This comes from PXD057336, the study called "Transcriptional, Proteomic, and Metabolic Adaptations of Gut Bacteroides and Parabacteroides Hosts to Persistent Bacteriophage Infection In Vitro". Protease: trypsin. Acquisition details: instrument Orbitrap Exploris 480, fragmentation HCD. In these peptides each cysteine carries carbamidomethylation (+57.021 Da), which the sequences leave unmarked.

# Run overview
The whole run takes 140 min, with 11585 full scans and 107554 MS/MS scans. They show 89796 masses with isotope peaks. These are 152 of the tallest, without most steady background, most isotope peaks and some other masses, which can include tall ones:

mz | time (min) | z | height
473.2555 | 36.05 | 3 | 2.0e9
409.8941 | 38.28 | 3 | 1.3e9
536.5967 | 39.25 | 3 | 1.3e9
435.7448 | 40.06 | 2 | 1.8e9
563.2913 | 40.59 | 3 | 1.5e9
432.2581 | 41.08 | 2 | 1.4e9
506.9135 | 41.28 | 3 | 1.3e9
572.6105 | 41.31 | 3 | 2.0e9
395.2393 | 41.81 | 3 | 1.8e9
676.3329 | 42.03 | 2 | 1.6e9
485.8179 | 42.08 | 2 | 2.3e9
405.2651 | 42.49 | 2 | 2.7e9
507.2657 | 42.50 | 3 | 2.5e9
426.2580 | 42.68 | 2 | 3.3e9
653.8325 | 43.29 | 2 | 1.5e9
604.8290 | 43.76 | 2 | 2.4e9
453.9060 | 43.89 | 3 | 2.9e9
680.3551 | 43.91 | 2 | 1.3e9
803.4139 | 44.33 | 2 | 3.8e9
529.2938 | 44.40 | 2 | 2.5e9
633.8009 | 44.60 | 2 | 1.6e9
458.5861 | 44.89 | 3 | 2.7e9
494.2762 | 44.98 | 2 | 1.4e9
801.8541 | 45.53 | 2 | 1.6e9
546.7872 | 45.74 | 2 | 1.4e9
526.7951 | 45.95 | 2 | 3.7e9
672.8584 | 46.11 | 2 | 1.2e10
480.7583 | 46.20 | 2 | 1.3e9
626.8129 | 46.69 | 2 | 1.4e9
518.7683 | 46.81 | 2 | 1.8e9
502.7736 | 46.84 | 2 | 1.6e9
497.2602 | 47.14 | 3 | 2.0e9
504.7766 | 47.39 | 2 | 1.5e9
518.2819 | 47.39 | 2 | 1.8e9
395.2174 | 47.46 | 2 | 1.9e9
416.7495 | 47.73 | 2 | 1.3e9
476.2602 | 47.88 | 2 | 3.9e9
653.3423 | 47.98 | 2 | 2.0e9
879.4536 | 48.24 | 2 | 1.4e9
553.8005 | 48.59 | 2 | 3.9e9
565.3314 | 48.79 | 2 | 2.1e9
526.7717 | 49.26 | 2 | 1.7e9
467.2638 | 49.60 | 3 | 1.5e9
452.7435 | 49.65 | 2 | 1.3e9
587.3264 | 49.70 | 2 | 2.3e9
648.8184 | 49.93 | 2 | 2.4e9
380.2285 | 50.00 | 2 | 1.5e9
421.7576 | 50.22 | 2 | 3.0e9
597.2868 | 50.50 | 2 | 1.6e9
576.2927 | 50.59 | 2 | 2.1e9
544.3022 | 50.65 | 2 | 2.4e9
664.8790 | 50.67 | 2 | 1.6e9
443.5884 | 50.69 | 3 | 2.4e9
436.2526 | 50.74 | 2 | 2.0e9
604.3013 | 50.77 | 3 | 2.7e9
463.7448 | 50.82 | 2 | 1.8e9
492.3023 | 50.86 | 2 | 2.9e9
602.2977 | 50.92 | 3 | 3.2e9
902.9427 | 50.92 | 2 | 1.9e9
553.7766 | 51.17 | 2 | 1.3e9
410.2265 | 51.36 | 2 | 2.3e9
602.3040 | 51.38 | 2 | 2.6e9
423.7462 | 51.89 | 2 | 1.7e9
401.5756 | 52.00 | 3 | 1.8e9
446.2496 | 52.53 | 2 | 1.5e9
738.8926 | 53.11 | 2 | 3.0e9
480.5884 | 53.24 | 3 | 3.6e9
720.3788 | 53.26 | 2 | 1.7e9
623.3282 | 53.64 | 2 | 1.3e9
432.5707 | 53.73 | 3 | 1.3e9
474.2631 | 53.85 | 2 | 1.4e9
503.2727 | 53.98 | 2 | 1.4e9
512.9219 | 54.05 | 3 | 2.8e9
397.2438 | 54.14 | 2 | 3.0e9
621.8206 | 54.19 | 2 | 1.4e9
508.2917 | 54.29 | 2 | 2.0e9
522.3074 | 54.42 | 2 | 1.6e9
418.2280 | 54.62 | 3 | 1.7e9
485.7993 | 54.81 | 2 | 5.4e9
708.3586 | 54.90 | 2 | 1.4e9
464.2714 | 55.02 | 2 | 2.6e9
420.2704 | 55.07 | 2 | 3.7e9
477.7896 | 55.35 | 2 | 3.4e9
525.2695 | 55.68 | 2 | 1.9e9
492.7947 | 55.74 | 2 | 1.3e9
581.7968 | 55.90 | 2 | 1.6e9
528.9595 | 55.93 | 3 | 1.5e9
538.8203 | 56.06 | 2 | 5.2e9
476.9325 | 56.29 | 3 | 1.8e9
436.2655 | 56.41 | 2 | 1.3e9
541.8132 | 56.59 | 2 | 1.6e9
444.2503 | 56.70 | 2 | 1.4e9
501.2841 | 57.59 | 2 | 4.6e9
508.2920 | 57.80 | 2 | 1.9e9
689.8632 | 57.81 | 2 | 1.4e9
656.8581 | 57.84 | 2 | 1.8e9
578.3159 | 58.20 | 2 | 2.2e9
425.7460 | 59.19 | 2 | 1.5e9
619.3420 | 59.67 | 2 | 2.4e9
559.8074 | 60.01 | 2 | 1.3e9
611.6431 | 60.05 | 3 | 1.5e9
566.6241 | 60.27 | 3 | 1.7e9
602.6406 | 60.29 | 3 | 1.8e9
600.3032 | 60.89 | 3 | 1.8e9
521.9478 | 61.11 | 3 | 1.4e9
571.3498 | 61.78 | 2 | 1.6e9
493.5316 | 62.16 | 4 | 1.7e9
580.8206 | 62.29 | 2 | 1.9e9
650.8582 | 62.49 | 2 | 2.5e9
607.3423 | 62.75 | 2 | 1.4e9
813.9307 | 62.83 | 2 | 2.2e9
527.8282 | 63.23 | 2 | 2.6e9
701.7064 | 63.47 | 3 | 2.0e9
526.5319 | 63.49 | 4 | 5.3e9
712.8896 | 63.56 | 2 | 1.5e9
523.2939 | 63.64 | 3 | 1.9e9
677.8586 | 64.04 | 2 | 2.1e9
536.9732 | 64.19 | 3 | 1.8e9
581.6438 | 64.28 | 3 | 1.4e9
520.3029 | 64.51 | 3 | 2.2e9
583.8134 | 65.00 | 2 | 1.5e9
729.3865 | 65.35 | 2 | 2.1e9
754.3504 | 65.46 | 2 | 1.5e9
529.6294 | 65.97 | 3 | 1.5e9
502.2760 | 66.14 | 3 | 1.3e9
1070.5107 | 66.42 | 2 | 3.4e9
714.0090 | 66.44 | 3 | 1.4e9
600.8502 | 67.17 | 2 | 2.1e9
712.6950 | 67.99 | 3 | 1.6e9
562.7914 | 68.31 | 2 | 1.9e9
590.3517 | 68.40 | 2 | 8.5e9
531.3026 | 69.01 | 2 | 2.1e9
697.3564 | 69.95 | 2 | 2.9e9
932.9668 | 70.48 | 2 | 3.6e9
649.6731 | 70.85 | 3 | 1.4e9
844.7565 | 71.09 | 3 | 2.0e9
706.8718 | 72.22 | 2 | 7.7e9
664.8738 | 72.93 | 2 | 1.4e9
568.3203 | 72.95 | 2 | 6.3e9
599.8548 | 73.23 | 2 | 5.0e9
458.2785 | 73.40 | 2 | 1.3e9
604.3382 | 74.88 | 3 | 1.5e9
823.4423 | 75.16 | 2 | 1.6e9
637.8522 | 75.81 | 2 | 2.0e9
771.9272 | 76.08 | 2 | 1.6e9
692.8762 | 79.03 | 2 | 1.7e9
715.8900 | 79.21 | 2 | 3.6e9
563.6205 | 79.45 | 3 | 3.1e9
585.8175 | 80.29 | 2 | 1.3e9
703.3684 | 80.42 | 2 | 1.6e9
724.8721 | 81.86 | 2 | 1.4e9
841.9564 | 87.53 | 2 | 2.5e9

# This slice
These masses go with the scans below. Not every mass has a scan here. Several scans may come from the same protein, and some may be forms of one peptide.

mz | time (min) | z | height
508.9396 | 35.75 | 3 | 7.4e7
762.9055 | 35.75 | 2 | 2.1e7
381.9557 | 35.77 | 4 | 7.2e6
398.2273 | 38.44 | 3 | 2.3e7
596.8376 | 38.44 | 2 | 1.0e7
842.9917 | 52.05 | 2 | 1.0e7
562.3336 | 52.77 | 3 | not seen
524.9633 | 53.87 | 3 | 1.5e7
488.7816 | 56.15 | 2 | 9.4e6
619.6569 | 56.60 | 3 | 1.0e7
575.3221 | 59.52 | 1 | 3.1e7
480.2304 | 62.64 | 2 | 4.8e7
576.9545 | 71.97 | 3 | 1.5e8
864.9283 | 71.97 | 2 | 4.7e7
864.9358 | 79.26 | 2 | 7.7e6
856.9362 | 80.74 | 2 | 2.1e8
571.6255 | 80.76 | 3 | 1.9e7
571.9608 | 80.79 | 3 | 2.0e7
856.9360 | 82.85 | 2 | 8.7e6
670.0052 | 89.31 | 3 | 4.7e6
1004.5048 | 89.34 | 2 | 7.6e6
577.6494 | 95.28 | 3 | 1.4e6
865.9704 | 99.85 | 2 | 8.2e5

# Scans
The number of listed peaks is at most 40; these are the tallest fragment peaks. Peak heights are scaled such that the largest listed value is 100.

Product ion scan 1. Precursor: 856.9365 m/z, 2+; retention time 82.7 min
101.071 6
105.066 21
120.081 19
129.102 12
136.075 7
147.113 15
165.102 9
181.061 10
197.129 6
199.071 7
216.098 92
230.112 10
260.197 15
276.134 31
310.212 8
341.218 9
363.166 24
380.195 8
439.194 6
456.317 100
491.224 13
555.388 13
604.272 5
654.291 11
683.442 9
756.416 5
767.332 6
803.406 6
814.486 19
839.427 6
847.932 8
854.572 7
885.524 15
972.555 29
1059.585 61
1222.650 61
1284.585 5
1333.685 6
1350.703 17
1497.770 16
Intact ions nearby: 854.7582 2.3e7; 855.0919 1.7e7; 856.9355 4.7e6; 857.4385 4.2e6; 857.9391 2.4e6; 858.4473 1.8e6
Marked peaks: 147.11 y1 +K, 260.20 y2 +L, 456.32 y4 +PV, 555.39 y5 +V, 683.44 y6 +Q, 814.49 y7 +M, 885.52 y8 +A, 972.56 y9 +S, 1059.59 y10 +S, 1222.65 y11 +Y, 1350.70 y12 +Q, 1497.77 y13 +F, 216.10 b2 +SQ, 363.17 b3 +F, 491.22 b4 +Q, 654.29 b5 +Y, 129.10 y1-H2O, 1333.69 y12-NH3, 199.07 b2-NH3, 847.93 prec-H2O^2, 197.13 internal VP, 276.13 internal QF, 310.21 internal PVL, 439.19 internal FQY, 101.07 immonium Q, 120.08 immonium F, 136.08 immonium Y
ID: SQFQYSSAMQVPVLK (high, 99%)
From: Large ribosomal subunit protein uL5 (rplE, A0A3E4IQH6, Bacteroides intestinalis)

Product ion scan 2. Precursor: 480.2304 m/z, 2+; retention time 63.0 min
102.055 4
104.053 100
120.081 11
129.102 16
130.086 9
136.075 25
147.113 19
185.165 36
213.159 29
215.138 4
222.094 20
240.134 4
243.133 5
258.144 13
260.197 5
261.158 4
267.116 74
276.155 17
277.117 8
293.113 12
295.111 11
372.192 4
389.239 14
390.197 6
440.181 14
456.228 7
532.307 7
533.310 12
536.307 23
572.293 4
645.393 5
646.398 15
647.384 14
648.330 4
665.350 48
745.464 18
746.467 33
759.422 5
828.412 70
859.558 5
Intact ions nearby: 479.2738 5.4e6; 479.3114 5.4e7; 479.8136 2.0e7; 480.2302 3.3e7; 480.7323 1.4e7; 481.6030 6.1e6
Marked peaks: 147.11 y1 +K, 276.16 y2 +E, 389.24 y3 +L, 536.31 y4 +F, 665.35 y5 +E, 828.41 y6 +Y, 295.11 b2 +MY, 129.10 y1-H2O, 130.09 y1-NH3, 258.14 y2-H2O, 267.12 a2, 215.14 internal LE-CO, 243.13 internal LE, 261.16 internal FL, 277.12 internal EF, 293.11 internal YE, 440.18 internal YEF, 102.06 immonium E, 104.05 immonium M, 120.08 immonium F, 136.08 immonium Y
ID: MYEFLEK (high, 99%)
From: Large ribosomal subunit protein uL5 (rplE, A0A3E4IQH6, Bacteroides intestinalis)

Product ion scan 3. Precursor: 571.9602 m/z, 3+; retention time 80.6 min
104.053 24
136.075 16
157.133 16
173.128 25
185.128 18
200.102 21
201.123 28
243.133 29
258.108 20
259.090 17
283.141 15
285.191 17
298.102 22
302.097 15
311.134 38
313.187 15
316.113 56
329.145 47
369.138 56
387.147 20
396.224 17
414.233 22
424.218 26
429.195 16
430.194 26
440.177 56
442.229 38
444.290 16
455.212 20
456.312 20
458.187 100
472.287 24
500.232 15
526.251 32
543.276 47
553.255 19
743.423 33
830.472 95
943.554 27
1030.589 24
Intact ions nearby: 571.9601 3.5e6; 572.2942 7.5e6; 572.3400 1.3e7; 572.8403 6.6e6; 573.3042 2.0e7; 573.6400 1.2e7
Marked peaks: 456.31 y4, 104.05 immonium M, 136.08 immonium Y
ID: SQFQYSSAMQVPVLK with an M+1 precursor (low, 50%)
From: Large ribosomal subunit protein uL5 (rplE, A0A3E4IQH6, Bacteroides intestinalis), if the peptide is right

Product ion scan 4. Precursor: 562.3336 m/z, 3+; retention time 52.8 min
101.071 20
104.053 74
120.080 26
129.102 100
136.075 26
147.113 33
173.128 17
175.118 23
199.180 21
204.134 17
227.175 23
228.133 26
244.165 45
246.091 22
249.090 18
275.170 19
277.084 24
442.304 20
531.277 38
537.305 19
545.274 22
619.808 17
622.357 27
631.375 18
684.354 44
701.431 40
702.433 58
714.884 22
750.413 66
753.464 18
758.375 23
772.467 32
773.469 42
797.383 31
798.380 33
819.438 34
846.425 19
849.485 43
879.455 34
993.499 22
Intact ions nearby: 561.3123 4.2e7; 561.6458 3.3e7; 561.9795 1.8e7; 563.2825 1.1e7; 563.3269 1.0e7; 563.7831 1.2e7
Marked peaks: 147.11 y1 +K, 631.38 y6, 819.44 y8 +GM, 753.46 b7, 129.10 y1-H2O, 101.07 immonium Q, 104.05 immonium M
ID: KIVINQGLGMAVADKK (fairly high, 90%)
From: Large ribosomal subunit protein uL5 (rplE, A0A3E4IQH6, Bacteroides intestinalis)

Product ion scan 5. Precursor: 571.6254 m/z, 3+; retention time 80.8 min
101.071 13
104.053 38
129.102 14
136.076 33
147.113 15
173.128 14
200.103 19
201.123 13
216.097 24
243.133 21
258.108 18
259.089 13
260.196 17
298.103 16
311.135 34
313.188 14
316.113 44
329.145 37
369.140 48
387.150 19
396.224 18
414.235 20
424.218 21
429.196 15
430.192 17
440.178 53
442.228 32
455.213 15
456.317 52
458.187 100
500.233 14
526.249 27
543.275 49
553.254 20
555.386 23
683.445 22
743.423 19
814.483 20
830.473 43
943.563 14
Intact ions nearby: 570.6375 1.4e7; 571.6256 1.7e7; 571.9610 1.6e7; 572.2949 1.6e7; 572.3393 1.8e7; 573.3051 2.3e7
Same neutral mass as scan 1, in a different charge state, but 2 min earlier. Recurring here: scan 1's b2, y1, y2, y4, y5, y6 and y7.
Marked peaks: 147.11 y1 +K, 260.20 y2 +L, 456.32 y4 +PV, 555.39 y5 +V, 683.45 y6 +Q, 814.48 y7 +M, 216.10 b2 +SQ, 129.10 y1-H2O, 101.07 immonium Q, 104.05 immonium M, 136.08 immonium Y
ID: SQFQYSSAMQVPVLK (high, 99%)
From: Large ribosomal subunit protein uL5 (rplE, A0A3E4IQH6, Bacteroides intestinalis)

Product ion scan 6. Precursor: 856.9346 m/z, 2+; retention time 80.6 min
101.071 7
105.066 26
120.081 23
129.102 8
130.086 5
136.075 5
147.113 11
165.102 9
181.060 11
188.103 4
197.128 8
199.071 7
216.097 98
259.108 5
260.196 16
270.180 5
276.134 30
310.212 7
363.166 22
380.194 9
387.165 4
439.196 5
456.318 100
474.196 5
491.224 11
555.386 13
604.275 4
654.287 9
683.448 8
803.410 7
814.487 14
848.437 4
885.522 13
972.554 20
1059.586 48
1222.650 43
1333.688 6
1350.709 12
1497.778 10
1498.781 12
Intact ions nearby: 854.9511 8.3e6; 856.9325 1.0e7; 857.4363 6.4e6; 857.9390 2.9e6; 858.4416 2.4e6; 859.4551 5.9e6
The same neutral mass as scan 5, at another charge and at about the same time. Shared peaks include scan 5's b2, y1, y2, y4, y5, y6 and y7.
Marked peaks: 147.11 y1 +K, 260.20 y2 +L, 456.32 y4 +PV, 555.39 y5 +V, 683.45 y6 +Q, 814.49 y7 +M, 885.52 y8 +A, 972.55 y9 +S, 1059.59 y10 +S, 1222.65 y11 +Y, 1350.71 y12 +Q, 1497.78 y13 +F, 216.10 b2 +SQ, 363.17 b3 +F, 491.22 b4 +Q, 654.29 b5 +Y, 129.10 y1-H2O, 130.09 y1-NH3, 1333.69 y12-NH3, 199.07 b2-NH3, 474.20 b4-NH3, 188.10 a2, 197.13 internal VP, 276.13 internal QF, 310.21 internal PVL, 439.20 internal FQY, 101.07 immonium Q, 120.08 immonium F, 136.08 immonium Y, 1498.78 y13 iso1
ID: SQFQYSSAMQVPVLK (high, 99%)
From: Large ribosomal subunit protein uL5 (rplE, A0A3E4IQH6, Bacteroides intestinalis)

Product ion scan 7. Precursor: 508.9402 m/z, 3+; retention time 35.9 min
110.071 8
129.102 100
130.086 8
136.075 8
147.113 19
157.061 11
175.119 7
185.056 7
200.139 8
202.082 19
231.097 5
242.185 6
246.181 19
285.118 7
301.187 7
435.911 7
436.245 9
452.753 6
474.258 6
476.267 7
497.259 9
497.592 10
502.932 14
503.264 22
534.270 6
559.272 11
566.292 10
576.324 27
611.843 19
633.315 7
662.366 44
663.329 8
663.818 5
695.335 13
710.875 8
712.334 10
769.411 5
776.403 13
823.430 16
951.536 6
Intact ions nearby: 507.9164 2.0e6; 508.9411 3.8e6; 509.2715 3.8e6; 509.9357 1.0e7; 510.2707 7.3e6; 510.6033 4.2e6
Marked peaks: 175.12 y1 +R, 566.29 y4 +YVE, 695.34 y5 +E, 823.43 y6 +K, 476.27 y7^2 +K, 576.32 y9^2 +SL, 611.84 y10^2 +A, 662.37 y11^2 +T, 202.08 b2 +SN, 710.88 y12-NH3^2, 185.06 b2-NH3, 285.12 b3-H2O, 502.93 prec-H2O^3, 503.26 prec-NH3^3, 242.19 internal LK, 136.08 immonium Y
ID: SNTASLKKEYVER (high, 99%)
From: Large ribosomal subunit protein uL5 (rplE, A0A3E4IQH6, Bacteroides intestinalis)

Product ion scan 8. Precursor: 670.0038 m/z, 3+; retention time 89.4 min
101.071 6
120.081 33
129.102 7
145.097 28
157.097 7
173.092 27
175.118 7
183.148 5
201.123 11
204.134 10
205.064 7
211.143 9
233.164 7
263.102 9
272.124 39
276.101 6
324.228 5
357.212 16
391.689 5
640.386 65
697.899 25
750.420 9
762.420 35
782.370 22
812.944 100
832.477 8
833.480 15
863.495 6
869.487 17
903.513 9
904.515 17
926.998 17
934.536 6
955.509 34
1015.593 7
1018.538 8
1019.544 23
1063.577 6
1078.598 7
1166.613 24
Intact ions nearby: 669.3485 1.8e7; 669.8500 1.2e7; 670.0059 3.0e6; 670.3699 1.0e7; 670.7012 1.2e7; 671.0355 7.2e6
Marked peaks: 782.37 y6, 391.69 y6^2, 129.10 y1-H2O, 101.07 immonium Q, 120.08 immonium F
ID: LAEQALSSGQQLPEDFFK (low, 60%)
From: DUF6249 domain-containing protein (HMPREF2531_05200, A0A139KNY8, Bacteroides intestinalis), if the peptide is right

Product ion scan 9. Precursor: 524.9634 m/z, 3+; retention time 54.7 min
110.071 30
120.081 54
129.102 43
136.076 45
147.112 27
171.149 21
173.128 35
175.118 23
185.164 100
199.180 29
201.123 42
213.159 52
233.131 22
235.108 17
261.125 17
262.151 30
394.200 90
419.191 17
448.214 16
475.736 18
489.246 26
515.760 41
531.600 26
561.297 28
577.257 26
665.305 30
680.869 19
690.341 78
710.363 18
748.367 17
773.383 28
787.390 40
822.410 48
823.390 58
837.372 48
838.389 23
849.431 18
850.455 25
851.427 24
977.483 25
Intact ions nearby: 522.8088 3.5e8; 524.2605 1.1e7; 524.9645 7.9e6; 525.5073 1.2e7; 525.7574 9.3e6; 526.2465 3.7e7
Marked peaks: 147.11 y1 +K, 680.87 y13^2, 213.16 b2 +IV, 129.10 y1-H2O, 185.16 a2
ID: IVINQGLGM[Oxidation]AVADKK (low, 60%)
From: Large ribosomal subunit protein uL5 (rplE, A0A3E4IQH6, Bacteroides intestinalis), if the peptide is right

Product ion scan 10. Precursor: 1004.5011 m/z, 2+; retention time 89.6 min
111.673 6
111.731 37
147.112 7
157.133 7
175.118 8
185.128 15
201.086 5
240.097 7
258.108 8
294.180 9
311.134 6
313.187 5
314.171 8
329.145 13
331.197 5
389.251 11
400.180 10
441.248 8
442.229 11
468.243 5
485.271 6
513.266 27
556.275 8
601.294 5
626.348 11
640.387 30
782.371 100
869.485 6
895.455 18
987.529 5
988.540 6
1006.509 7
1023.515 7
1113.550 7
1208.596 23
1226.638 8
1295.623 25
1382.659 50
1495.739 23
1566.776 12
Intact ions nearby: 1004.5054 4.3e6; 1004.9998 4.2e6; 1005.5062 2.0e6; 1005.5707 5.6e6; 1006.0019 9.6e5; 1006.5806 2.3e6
Marked peaks: 147.11 y1 +K, 294.18 y2 +F, 441.25 y3 +F, 556.28 y4 +D, 782.37 y6 +PE, 895.46 y7 +L, 1023.52 y8 +Q, 1208.60 y10 +GQ, 1295.62 y11 +S, 1382.66 y12 +S, 1495.74 y13 +L, 1566.78 y14 +A, 185.13 b2 +LA, 314.17 b3 +E, 442.23 b4 +Q, 513.27 b5 +A, 626.35 b6 +L, 1113.55 b11, 1226.64 b12 +L, 157.13 a2, 485.27 a5, 201.09 internal AE, 240.10 internal EQ-H2O, 258.11 internal EQ, 311.13 internal AEQ-H2O, 313.19 internal QAL, 329.15 internal AEQ, 400.18 internal AEQA, 468.24 internal QLPE
ID: LAEQALSSGQQLPEDFFK (high, 99%)
From: DUF6249 domain-containing protein (HMPREF2531_05200, A0A139KNY8, Bacteroides intestinalis)

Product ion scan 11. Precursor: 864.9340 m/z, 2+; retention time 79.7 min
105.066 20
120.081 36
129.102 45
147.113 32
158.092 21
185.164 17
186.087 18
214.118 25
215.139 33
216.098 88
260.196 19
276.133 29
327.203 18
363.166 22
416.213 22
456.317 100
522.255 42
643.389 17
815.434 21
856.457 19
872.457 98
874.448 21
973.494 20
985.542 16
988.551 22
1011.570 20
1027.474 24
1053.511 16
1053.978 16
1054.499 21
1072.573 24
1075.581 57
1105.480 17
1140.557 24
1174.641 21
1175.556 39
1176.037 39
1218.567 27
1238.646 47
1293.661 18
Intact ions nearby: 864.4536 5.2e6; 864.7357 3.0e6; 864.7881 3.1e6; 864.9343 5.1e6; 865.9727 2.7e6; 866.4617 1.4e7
Relative to scan 1, the neutral mass is about 15.99 Da heavier. Shared peaks include that scan's b2, b3, y1, y2 and y4. Moved by the same mass: scan 1's y9 to 988.55, y10 to 1075.58, y11 to 1238.65.
Marked peaks: 147.11 y1 +K, 260.20 y2 +L, 456.32 y4 +PV, 988.55 y9, 1075.58 y10 +S, 1238.65 y11 +Y, 216.10 b2 +SQ, 363.17 b3 +F, 129.10 y1-H2O, 1174.64 y11-CH4SO, 120.08 immonium F
ID: SQFQYSSAM[Oxidation]QVPVLK (high, 99%)
From: Large ribosomal subunit protein uL5 (rplE, A0A3E4IQH6, Bacteroides intestinalis)
Probable co-eluting peptide: ELDECSERPGEFASIGGDLQNLR [z=3] - 643.39 y5, 815.43 y7, 872.46 y8, 985.54 y9, 1072.57 y10

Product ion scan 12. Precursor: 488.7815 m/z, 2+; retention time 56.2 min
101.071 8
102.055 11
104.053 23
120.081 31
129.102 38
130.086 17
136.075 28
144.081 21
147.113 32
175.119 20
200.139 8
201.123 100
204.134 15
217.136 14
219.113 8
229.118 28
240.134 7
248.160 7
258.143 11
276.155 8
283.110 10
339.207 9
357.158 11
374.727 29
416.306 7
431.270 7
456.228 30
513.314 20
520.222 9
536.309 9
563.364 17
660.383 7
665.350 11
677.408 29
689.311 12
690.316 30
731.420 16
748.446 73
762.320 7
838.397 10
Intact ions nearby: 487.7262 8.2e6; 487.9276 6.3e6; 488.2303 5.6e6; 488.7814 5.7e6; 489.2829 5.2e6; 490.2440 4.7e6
Marked peaks: 175.12 y1 +R, 563.36 y4 +FKL, 677.41 y5 +N, 339.21 y5^2, 748.45 y6 +A, 374.73 y6^2, 431.27 y7^2 +I, 229.12 b2 +DI, 660.38 y5-NH3, 731.42 y6-NH3, 201.12 a2, 120.08 immonium F
ID: DIANFKLR (high, 99%)
From: Large ribosomal subunit protein uL5 (rplE, A0A3E4IQH6, Bacteroides intestinalis)

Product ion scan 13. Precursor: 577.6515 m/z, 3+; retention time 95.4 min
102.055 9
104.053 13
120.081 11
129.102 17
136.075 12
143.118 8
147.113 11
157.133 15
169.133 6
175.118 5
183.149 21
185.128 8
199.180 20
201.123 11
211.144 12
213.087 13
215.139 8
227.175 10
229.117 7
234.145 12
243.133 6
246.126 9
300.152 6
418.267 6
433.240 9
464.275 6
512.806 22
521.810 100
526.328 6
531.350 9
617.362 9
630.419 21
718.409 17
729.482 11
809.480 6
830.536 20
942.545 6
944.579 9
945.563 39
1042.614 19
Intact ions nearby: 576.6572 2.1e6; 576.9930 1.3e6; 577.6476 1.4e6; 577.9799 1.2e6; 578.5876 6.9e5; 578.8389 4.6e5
Marked peaks: 147.11 y1 +K, 433.24 y4 +TGQ, 617.36 y6 +AI, 718.41 y7 +T, 227.18 b2 +II, 526.33 b5 +EVA, 129.10 y1-H2O, 199.18 a2, 102.06 immonium E, 104.05 immonium M
ID: IIEVAINEMTAITGQK (fairly high, 90%)
From: Large ribosomal subunit protein uL5 (rplE, A0A3E4IQH6, Bacteroides intestinalis)

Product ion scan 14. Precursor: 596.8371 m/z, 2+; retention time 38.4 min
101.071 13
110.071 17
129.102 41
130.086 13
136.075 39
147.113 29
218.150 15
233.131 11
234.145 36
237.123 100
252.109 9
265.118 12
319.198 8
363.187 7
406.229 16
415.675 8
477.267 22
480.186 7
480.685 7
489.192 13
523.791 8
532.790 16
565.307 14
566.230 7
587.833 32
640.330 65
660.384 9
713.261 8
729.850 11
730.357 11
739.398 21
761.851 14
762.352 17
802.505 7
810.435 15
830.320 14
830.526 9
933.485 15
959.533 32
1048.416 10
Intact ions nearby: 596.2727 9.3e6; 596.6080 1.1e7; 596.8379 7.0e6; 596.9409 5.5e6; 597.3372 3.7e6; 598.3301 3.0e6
Marked peaks: 147.11 y1 +K, 234.15 y2 +S, 363.19 y3 +E, 660.38 b5, 959.53 b8 +GIE, 523.79 b9^2 +S, 129.10 y1-H2O, 130.09 y1-NH3, 587.83 prec-H2O^2
ID: IRDFKGIESK (fairly high, 90%)
From: Large ribosomal subunit protein uL5 (rplE, A0A3E4IQH6, Bacteroides intestinalis)
Probable co-eluting peptide: TYGGHGEQM[Oxidation]AVYASTAK [z=3] - 218.15 y2, 265.12 b2, 319.20 y3, 406.23 y4, 477.27 y5, 640.33 y6, 739.40 y7, 810.44 y8, 1048.42 b10

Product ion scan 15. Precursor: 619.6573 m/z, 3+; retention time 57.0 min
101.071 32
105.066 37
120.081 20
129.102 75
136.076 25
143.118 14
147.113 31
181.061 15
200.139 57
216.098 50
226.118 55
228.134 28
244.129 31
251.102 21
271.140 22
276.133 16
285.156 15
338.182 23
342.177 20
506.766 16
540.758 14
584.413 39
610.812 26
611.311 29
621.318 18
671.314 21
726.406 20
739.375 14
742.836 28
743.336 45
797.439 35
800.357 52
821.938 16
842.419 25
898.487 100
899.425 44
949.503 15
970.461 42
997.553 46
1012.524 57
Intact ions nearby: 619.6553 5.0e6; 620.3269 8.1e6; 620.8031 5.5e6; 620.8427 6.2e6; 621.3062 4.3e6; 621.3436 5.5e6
Relative to scan 11, this peptide measures about 128.10 Da heavier. Recurring here: scan 11's b2 and y1. Moved by the same mass: scan 11's y4 to 584.41 (y5 here).
Marked peaks: 147.11 y1 +K, 584.41 y5, 216.10 b2 +SQ, 129.10 y1-H2O, 739.38 y13-NH3^2, 101.07 immonium Q, 120.08 immonium F, 136.08 immonium Y
ID: SQFQYSSAM[Oxidation]QVPVLKK (low, 60%)
From: Large ribosomal subunit protein uL5 (rplE, A0A3E4IQH6, Bacteroides intestinalis), if the peptide is right

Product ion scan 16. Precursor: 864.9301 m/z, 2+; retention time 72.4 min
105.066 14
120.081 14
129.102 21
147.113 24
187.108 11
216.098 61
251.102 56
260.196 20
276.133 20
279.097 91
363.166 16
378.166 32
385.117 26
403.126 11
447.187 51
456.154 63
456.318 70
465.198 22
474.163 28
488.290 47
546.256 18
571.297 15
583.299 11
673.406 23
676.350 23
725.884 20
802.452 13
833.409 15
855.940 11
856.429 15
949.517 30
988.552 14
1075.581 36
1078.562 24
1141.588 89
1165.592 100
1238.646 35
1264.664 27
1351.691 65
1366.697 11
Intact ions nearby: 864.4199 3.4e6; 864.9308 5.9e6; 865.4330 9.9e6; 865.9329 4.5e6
Marked peaks: 147.11 y1 +K, 260.20 y2 +L, 488.29 y4 +PM, 673.41 y6 +GK, 802.45 y7 +E, 949.52 y8 +F, 1078.56 y9 +E, 1165.59 y10 +S, 583.30 y10^2, 1264.66 y11 +V, 1351.69 y12 +S, 676.35 y12^2, 725.88 y13^2 +V, 279.10 b2 +DY, 378.17 b3 +V, 465.20 b4 +S, 129.10 y1-H2O, 447.19 b4-H2O, 546.26 b5-H2O, 251.10 a2, 187.11 internal VS, 120.08 immonium F
ID: DYVSVSEFEGKPMLK (fairly high, 90%)
From: Fumarate hydratase class I (DWX27_11400, A0AAQ0LSI1, Bacteroides intestinalis)

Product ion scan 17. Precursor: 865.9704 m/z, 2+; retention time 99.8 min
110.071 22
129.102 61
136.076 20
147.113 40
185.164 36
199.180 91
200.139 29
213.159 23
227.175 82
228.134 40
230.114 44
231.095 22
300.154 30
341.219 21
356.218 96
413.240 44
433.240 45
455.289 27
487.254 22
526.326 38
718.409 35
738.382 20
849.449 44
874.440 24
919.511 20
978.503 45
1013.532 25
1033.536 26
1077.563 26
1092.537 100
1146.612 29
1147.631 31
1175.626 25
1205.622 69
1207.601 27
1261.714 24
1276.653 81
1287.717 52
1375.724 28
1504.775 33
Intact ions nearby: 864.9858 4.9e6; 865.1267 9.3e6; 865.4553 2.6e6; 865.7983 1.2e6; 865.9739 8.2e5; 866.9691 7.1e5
The same neutral mass as scan 13, in a different charge state, but 4 min later. The peaks in common include that scan's b2, b5, y1, y4 and y7.
Marked peaks: 147.11 y1 +K, 433.24 y4 +TGQ, 718.41 y7 +TAI, 849.45 y8 +M, 1092.54 y10 +NE, 1205.62 y11 +I, 1276.65 y12 +A, 1375.72 y13 +V, 1504.78 y14 +E, 227.18 b2 +II, 356.22 b3 +E, 455.29 b4 +V, 526.33 b5 +A, 1013.53 b9, 129.10 y1-H2O, 199.18 a2, 200.14 internal IN-CO, 228.13 internal IN, 300.15 internal EVA, 413.24 internal IEVA
ID: IIEVAINEMTAITGQK (high, 99%)
From: Large ribosomal subunit protein uL5 (rplE, A0A3E4IQH6, Bacteroides intestinalis)

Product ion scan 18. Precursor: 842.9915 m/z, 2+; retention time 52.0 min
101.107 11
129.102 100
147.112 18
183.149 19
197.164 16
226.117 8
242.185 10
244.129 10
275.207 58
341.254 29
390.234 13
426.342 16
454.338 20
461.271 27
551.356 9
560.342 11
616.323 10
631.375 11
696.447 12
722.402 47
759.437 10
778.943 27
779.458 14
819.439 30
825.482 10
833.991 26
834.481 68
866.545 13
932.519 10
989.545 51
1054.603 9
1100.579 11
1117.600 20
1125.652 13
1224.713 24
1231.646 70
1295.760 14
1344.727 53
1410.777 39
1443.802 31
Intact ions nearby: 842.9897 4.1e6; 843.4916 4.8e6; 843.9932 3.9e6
The same neutral mass as scan 4, in a different charge state. The peaks in common include scan 4's y1, y6 and y8.
Marked peaks: 147.11 y1 +K, 275.21 y2 +K, 390.23 y3 +D, 461.27 y4 +A, 560.34 y5 +V, 631.38 y6 +A, 819.44 y8 +GM, 932.52 y9 +L, 989.55 y10 +G, 1117.60 y11 +Q, 1231.65 y12 +N, 616.32 y12^2, 1344.73 y13 +I, 1443.80 y14 +V, 722.40 y14^2, 778.94 y15^2 +I, 242.19 b2 +KI, 341.25 b3 +V, 454.34 b4 +I, 866.55 b8, 1054.60 b10 +GM, 1125.65 b11 +A, 1224.71 b12 +V, 1295.76 b13 +A, 1410.78 b14 +D, 129.10 y1-H2O, 1100.58 y11-NH3, 551.36 b5-NH3, 101.11 a1, 426.34 a4, 833.99 prec-H2O^2, 834.48 prec-NH3^2, 244.13 internal DK
ID: KIVINQGLGMAVADKK (high, 99%)
From: Large ribosomal subunit protein uL5 (rplE, A0A3E4IQH6, Bacteroides intestinalis)

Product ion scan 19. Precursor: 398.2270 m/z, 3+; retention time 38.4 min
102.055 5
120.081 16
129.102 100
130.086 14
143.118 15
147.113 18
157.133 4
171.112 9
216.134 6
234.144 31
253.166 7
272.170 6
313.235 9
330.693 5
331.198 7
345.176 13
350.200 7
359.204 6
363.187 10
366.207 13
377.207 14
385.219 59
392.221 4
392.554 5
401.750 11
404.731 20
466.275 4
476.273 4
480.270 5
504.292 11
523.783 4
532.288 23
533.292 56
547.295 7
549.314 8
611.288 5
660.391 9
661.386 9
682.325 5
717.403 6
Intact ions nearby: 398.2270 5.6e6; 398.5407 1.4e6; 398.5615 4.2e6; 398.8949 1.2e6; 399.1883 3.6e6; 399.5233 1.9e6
The same neutral mass as scan 14, in a different charge state and at about the same time. Shared peaks include that scan's b9^2, y1, y2 and y3.
Marked peaks: 147.11 y1 +K, 234.14 y2 +S, 363.19 y3 +E, 476.27 y4 +I, 533.29 y5 +G, 661.39 y6 +K, 331.20 y6^2, 404.73 y7^2 +F, 385.22 b3 +IRD, 532.29 b4 +F, 330.69 b5^2 +K, 717.40 b6 +G, 359.20 b6^2, 480.27 b8^2 +IE, 523.78 b9^2 +S, 129.10 y1-H2O, 130.09 y1-NH3, 216.13 y2-H2O, 345.18 y3-H2O, 253.17 b2-NH3, 350.20 b6-H2O^2, 504.29 a4, 392.22 prec-H2O^3, 392.55 prec-NH3^3, 143.12 internal GI-CO, 171.11 internal GI, 547.30 internal RDFK, 102.06 immonium E, 120.08 immonium F
ID: IRDFKGIESK (high, 99%)
From: Large ribosomal subunit protein uL5 (rplE, A0A3E4IQH6, Bacteroides intestinalis)

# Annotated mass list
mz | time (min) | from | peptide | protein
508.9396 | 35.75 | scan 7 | SNTASLKKEYVER | rplE
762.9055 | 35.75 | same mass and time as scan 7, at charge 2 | SNTASLKKEYVER | rplE
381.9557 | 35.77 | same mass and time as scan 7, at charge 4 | SNTASLKKEYVER | rplE
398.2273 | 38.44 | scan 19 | IRDFKGIESK | rplE
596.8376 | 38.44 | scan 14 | IRDFKGIESK | rplE
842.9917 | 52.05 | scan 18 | KIVINQGLGMAVADKK | rplE
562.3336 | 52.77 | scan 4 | KIVINQGLGMAVADKK | rplE
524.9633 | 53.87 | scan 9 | IVINQGLGM[Oxidation]AVADKK (uncertain) | rplE, if the peptide is right
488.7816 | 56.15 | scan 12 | DIANFKLR | rplE
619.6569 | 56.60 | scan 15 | SQFQYSSAM[Oxidation]QVPVLKK (uncertain) | rplE, if the peptide is right
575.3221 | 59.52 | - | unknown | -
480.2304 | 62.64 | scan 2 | MYEFLEK | rplE
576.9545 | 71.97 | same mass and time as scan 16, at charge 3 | DYVSVSEFEGKPMLK | Fumarate hydratase class I (A0AAQ0LSI1)
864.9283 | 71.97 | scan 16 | DYVSVSEFEGKPMLK | Fumarate hydratase class I (A0AAQ0LSI1)
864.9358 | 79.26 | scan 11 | SQFQYSSAM[Oxidation]QVPVLK | rplE
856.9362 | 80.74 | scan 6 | SQFQYSSAMQVPVLK | rplE
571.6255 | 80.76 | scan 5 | SQFQYSSAMQVPVLK | rplE
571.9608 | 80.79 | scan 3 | SQFQYSSAMQVPVLK with an M+1 precursor (uncertain) | rplE, if the peptide is right
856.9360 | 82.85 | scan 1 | SQFQYSSAMQVPVLK | rplE
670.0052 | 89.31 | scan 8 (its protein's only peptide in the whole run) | LAEQALSSGQQLPEDFFK (uncertain) | DUF6249 domain-containing protein (A0A139KNY8), if the peptide is right (rests on one peptide)
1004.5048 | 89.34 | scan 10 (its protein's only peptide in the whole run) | LAEQALSSGQQLPEDFFK | DUF6249 domain-containing protein (A0A139KNY8) (rests on one peptide)
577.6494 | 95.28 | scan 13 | IIEVAINEMTAITGQK | rplE
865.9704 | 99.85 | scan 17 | IIEVAINEMTAITGQK | rplE

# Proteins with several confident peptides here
- Scans 1, 2, 4, 5, 6, 7, 11, 12, 13, 14, 17, 18 and 19: 7 peptides of Large ribosomal subunit protein uL5 (rplE, A0A3E4IQH6, Bacteroides intestinalis). These scans cover residues 2-14, 21-67, 76-83, 99-105 and 114-123 of its 185 residues. Scans 3, 9 and 15 may belong here too.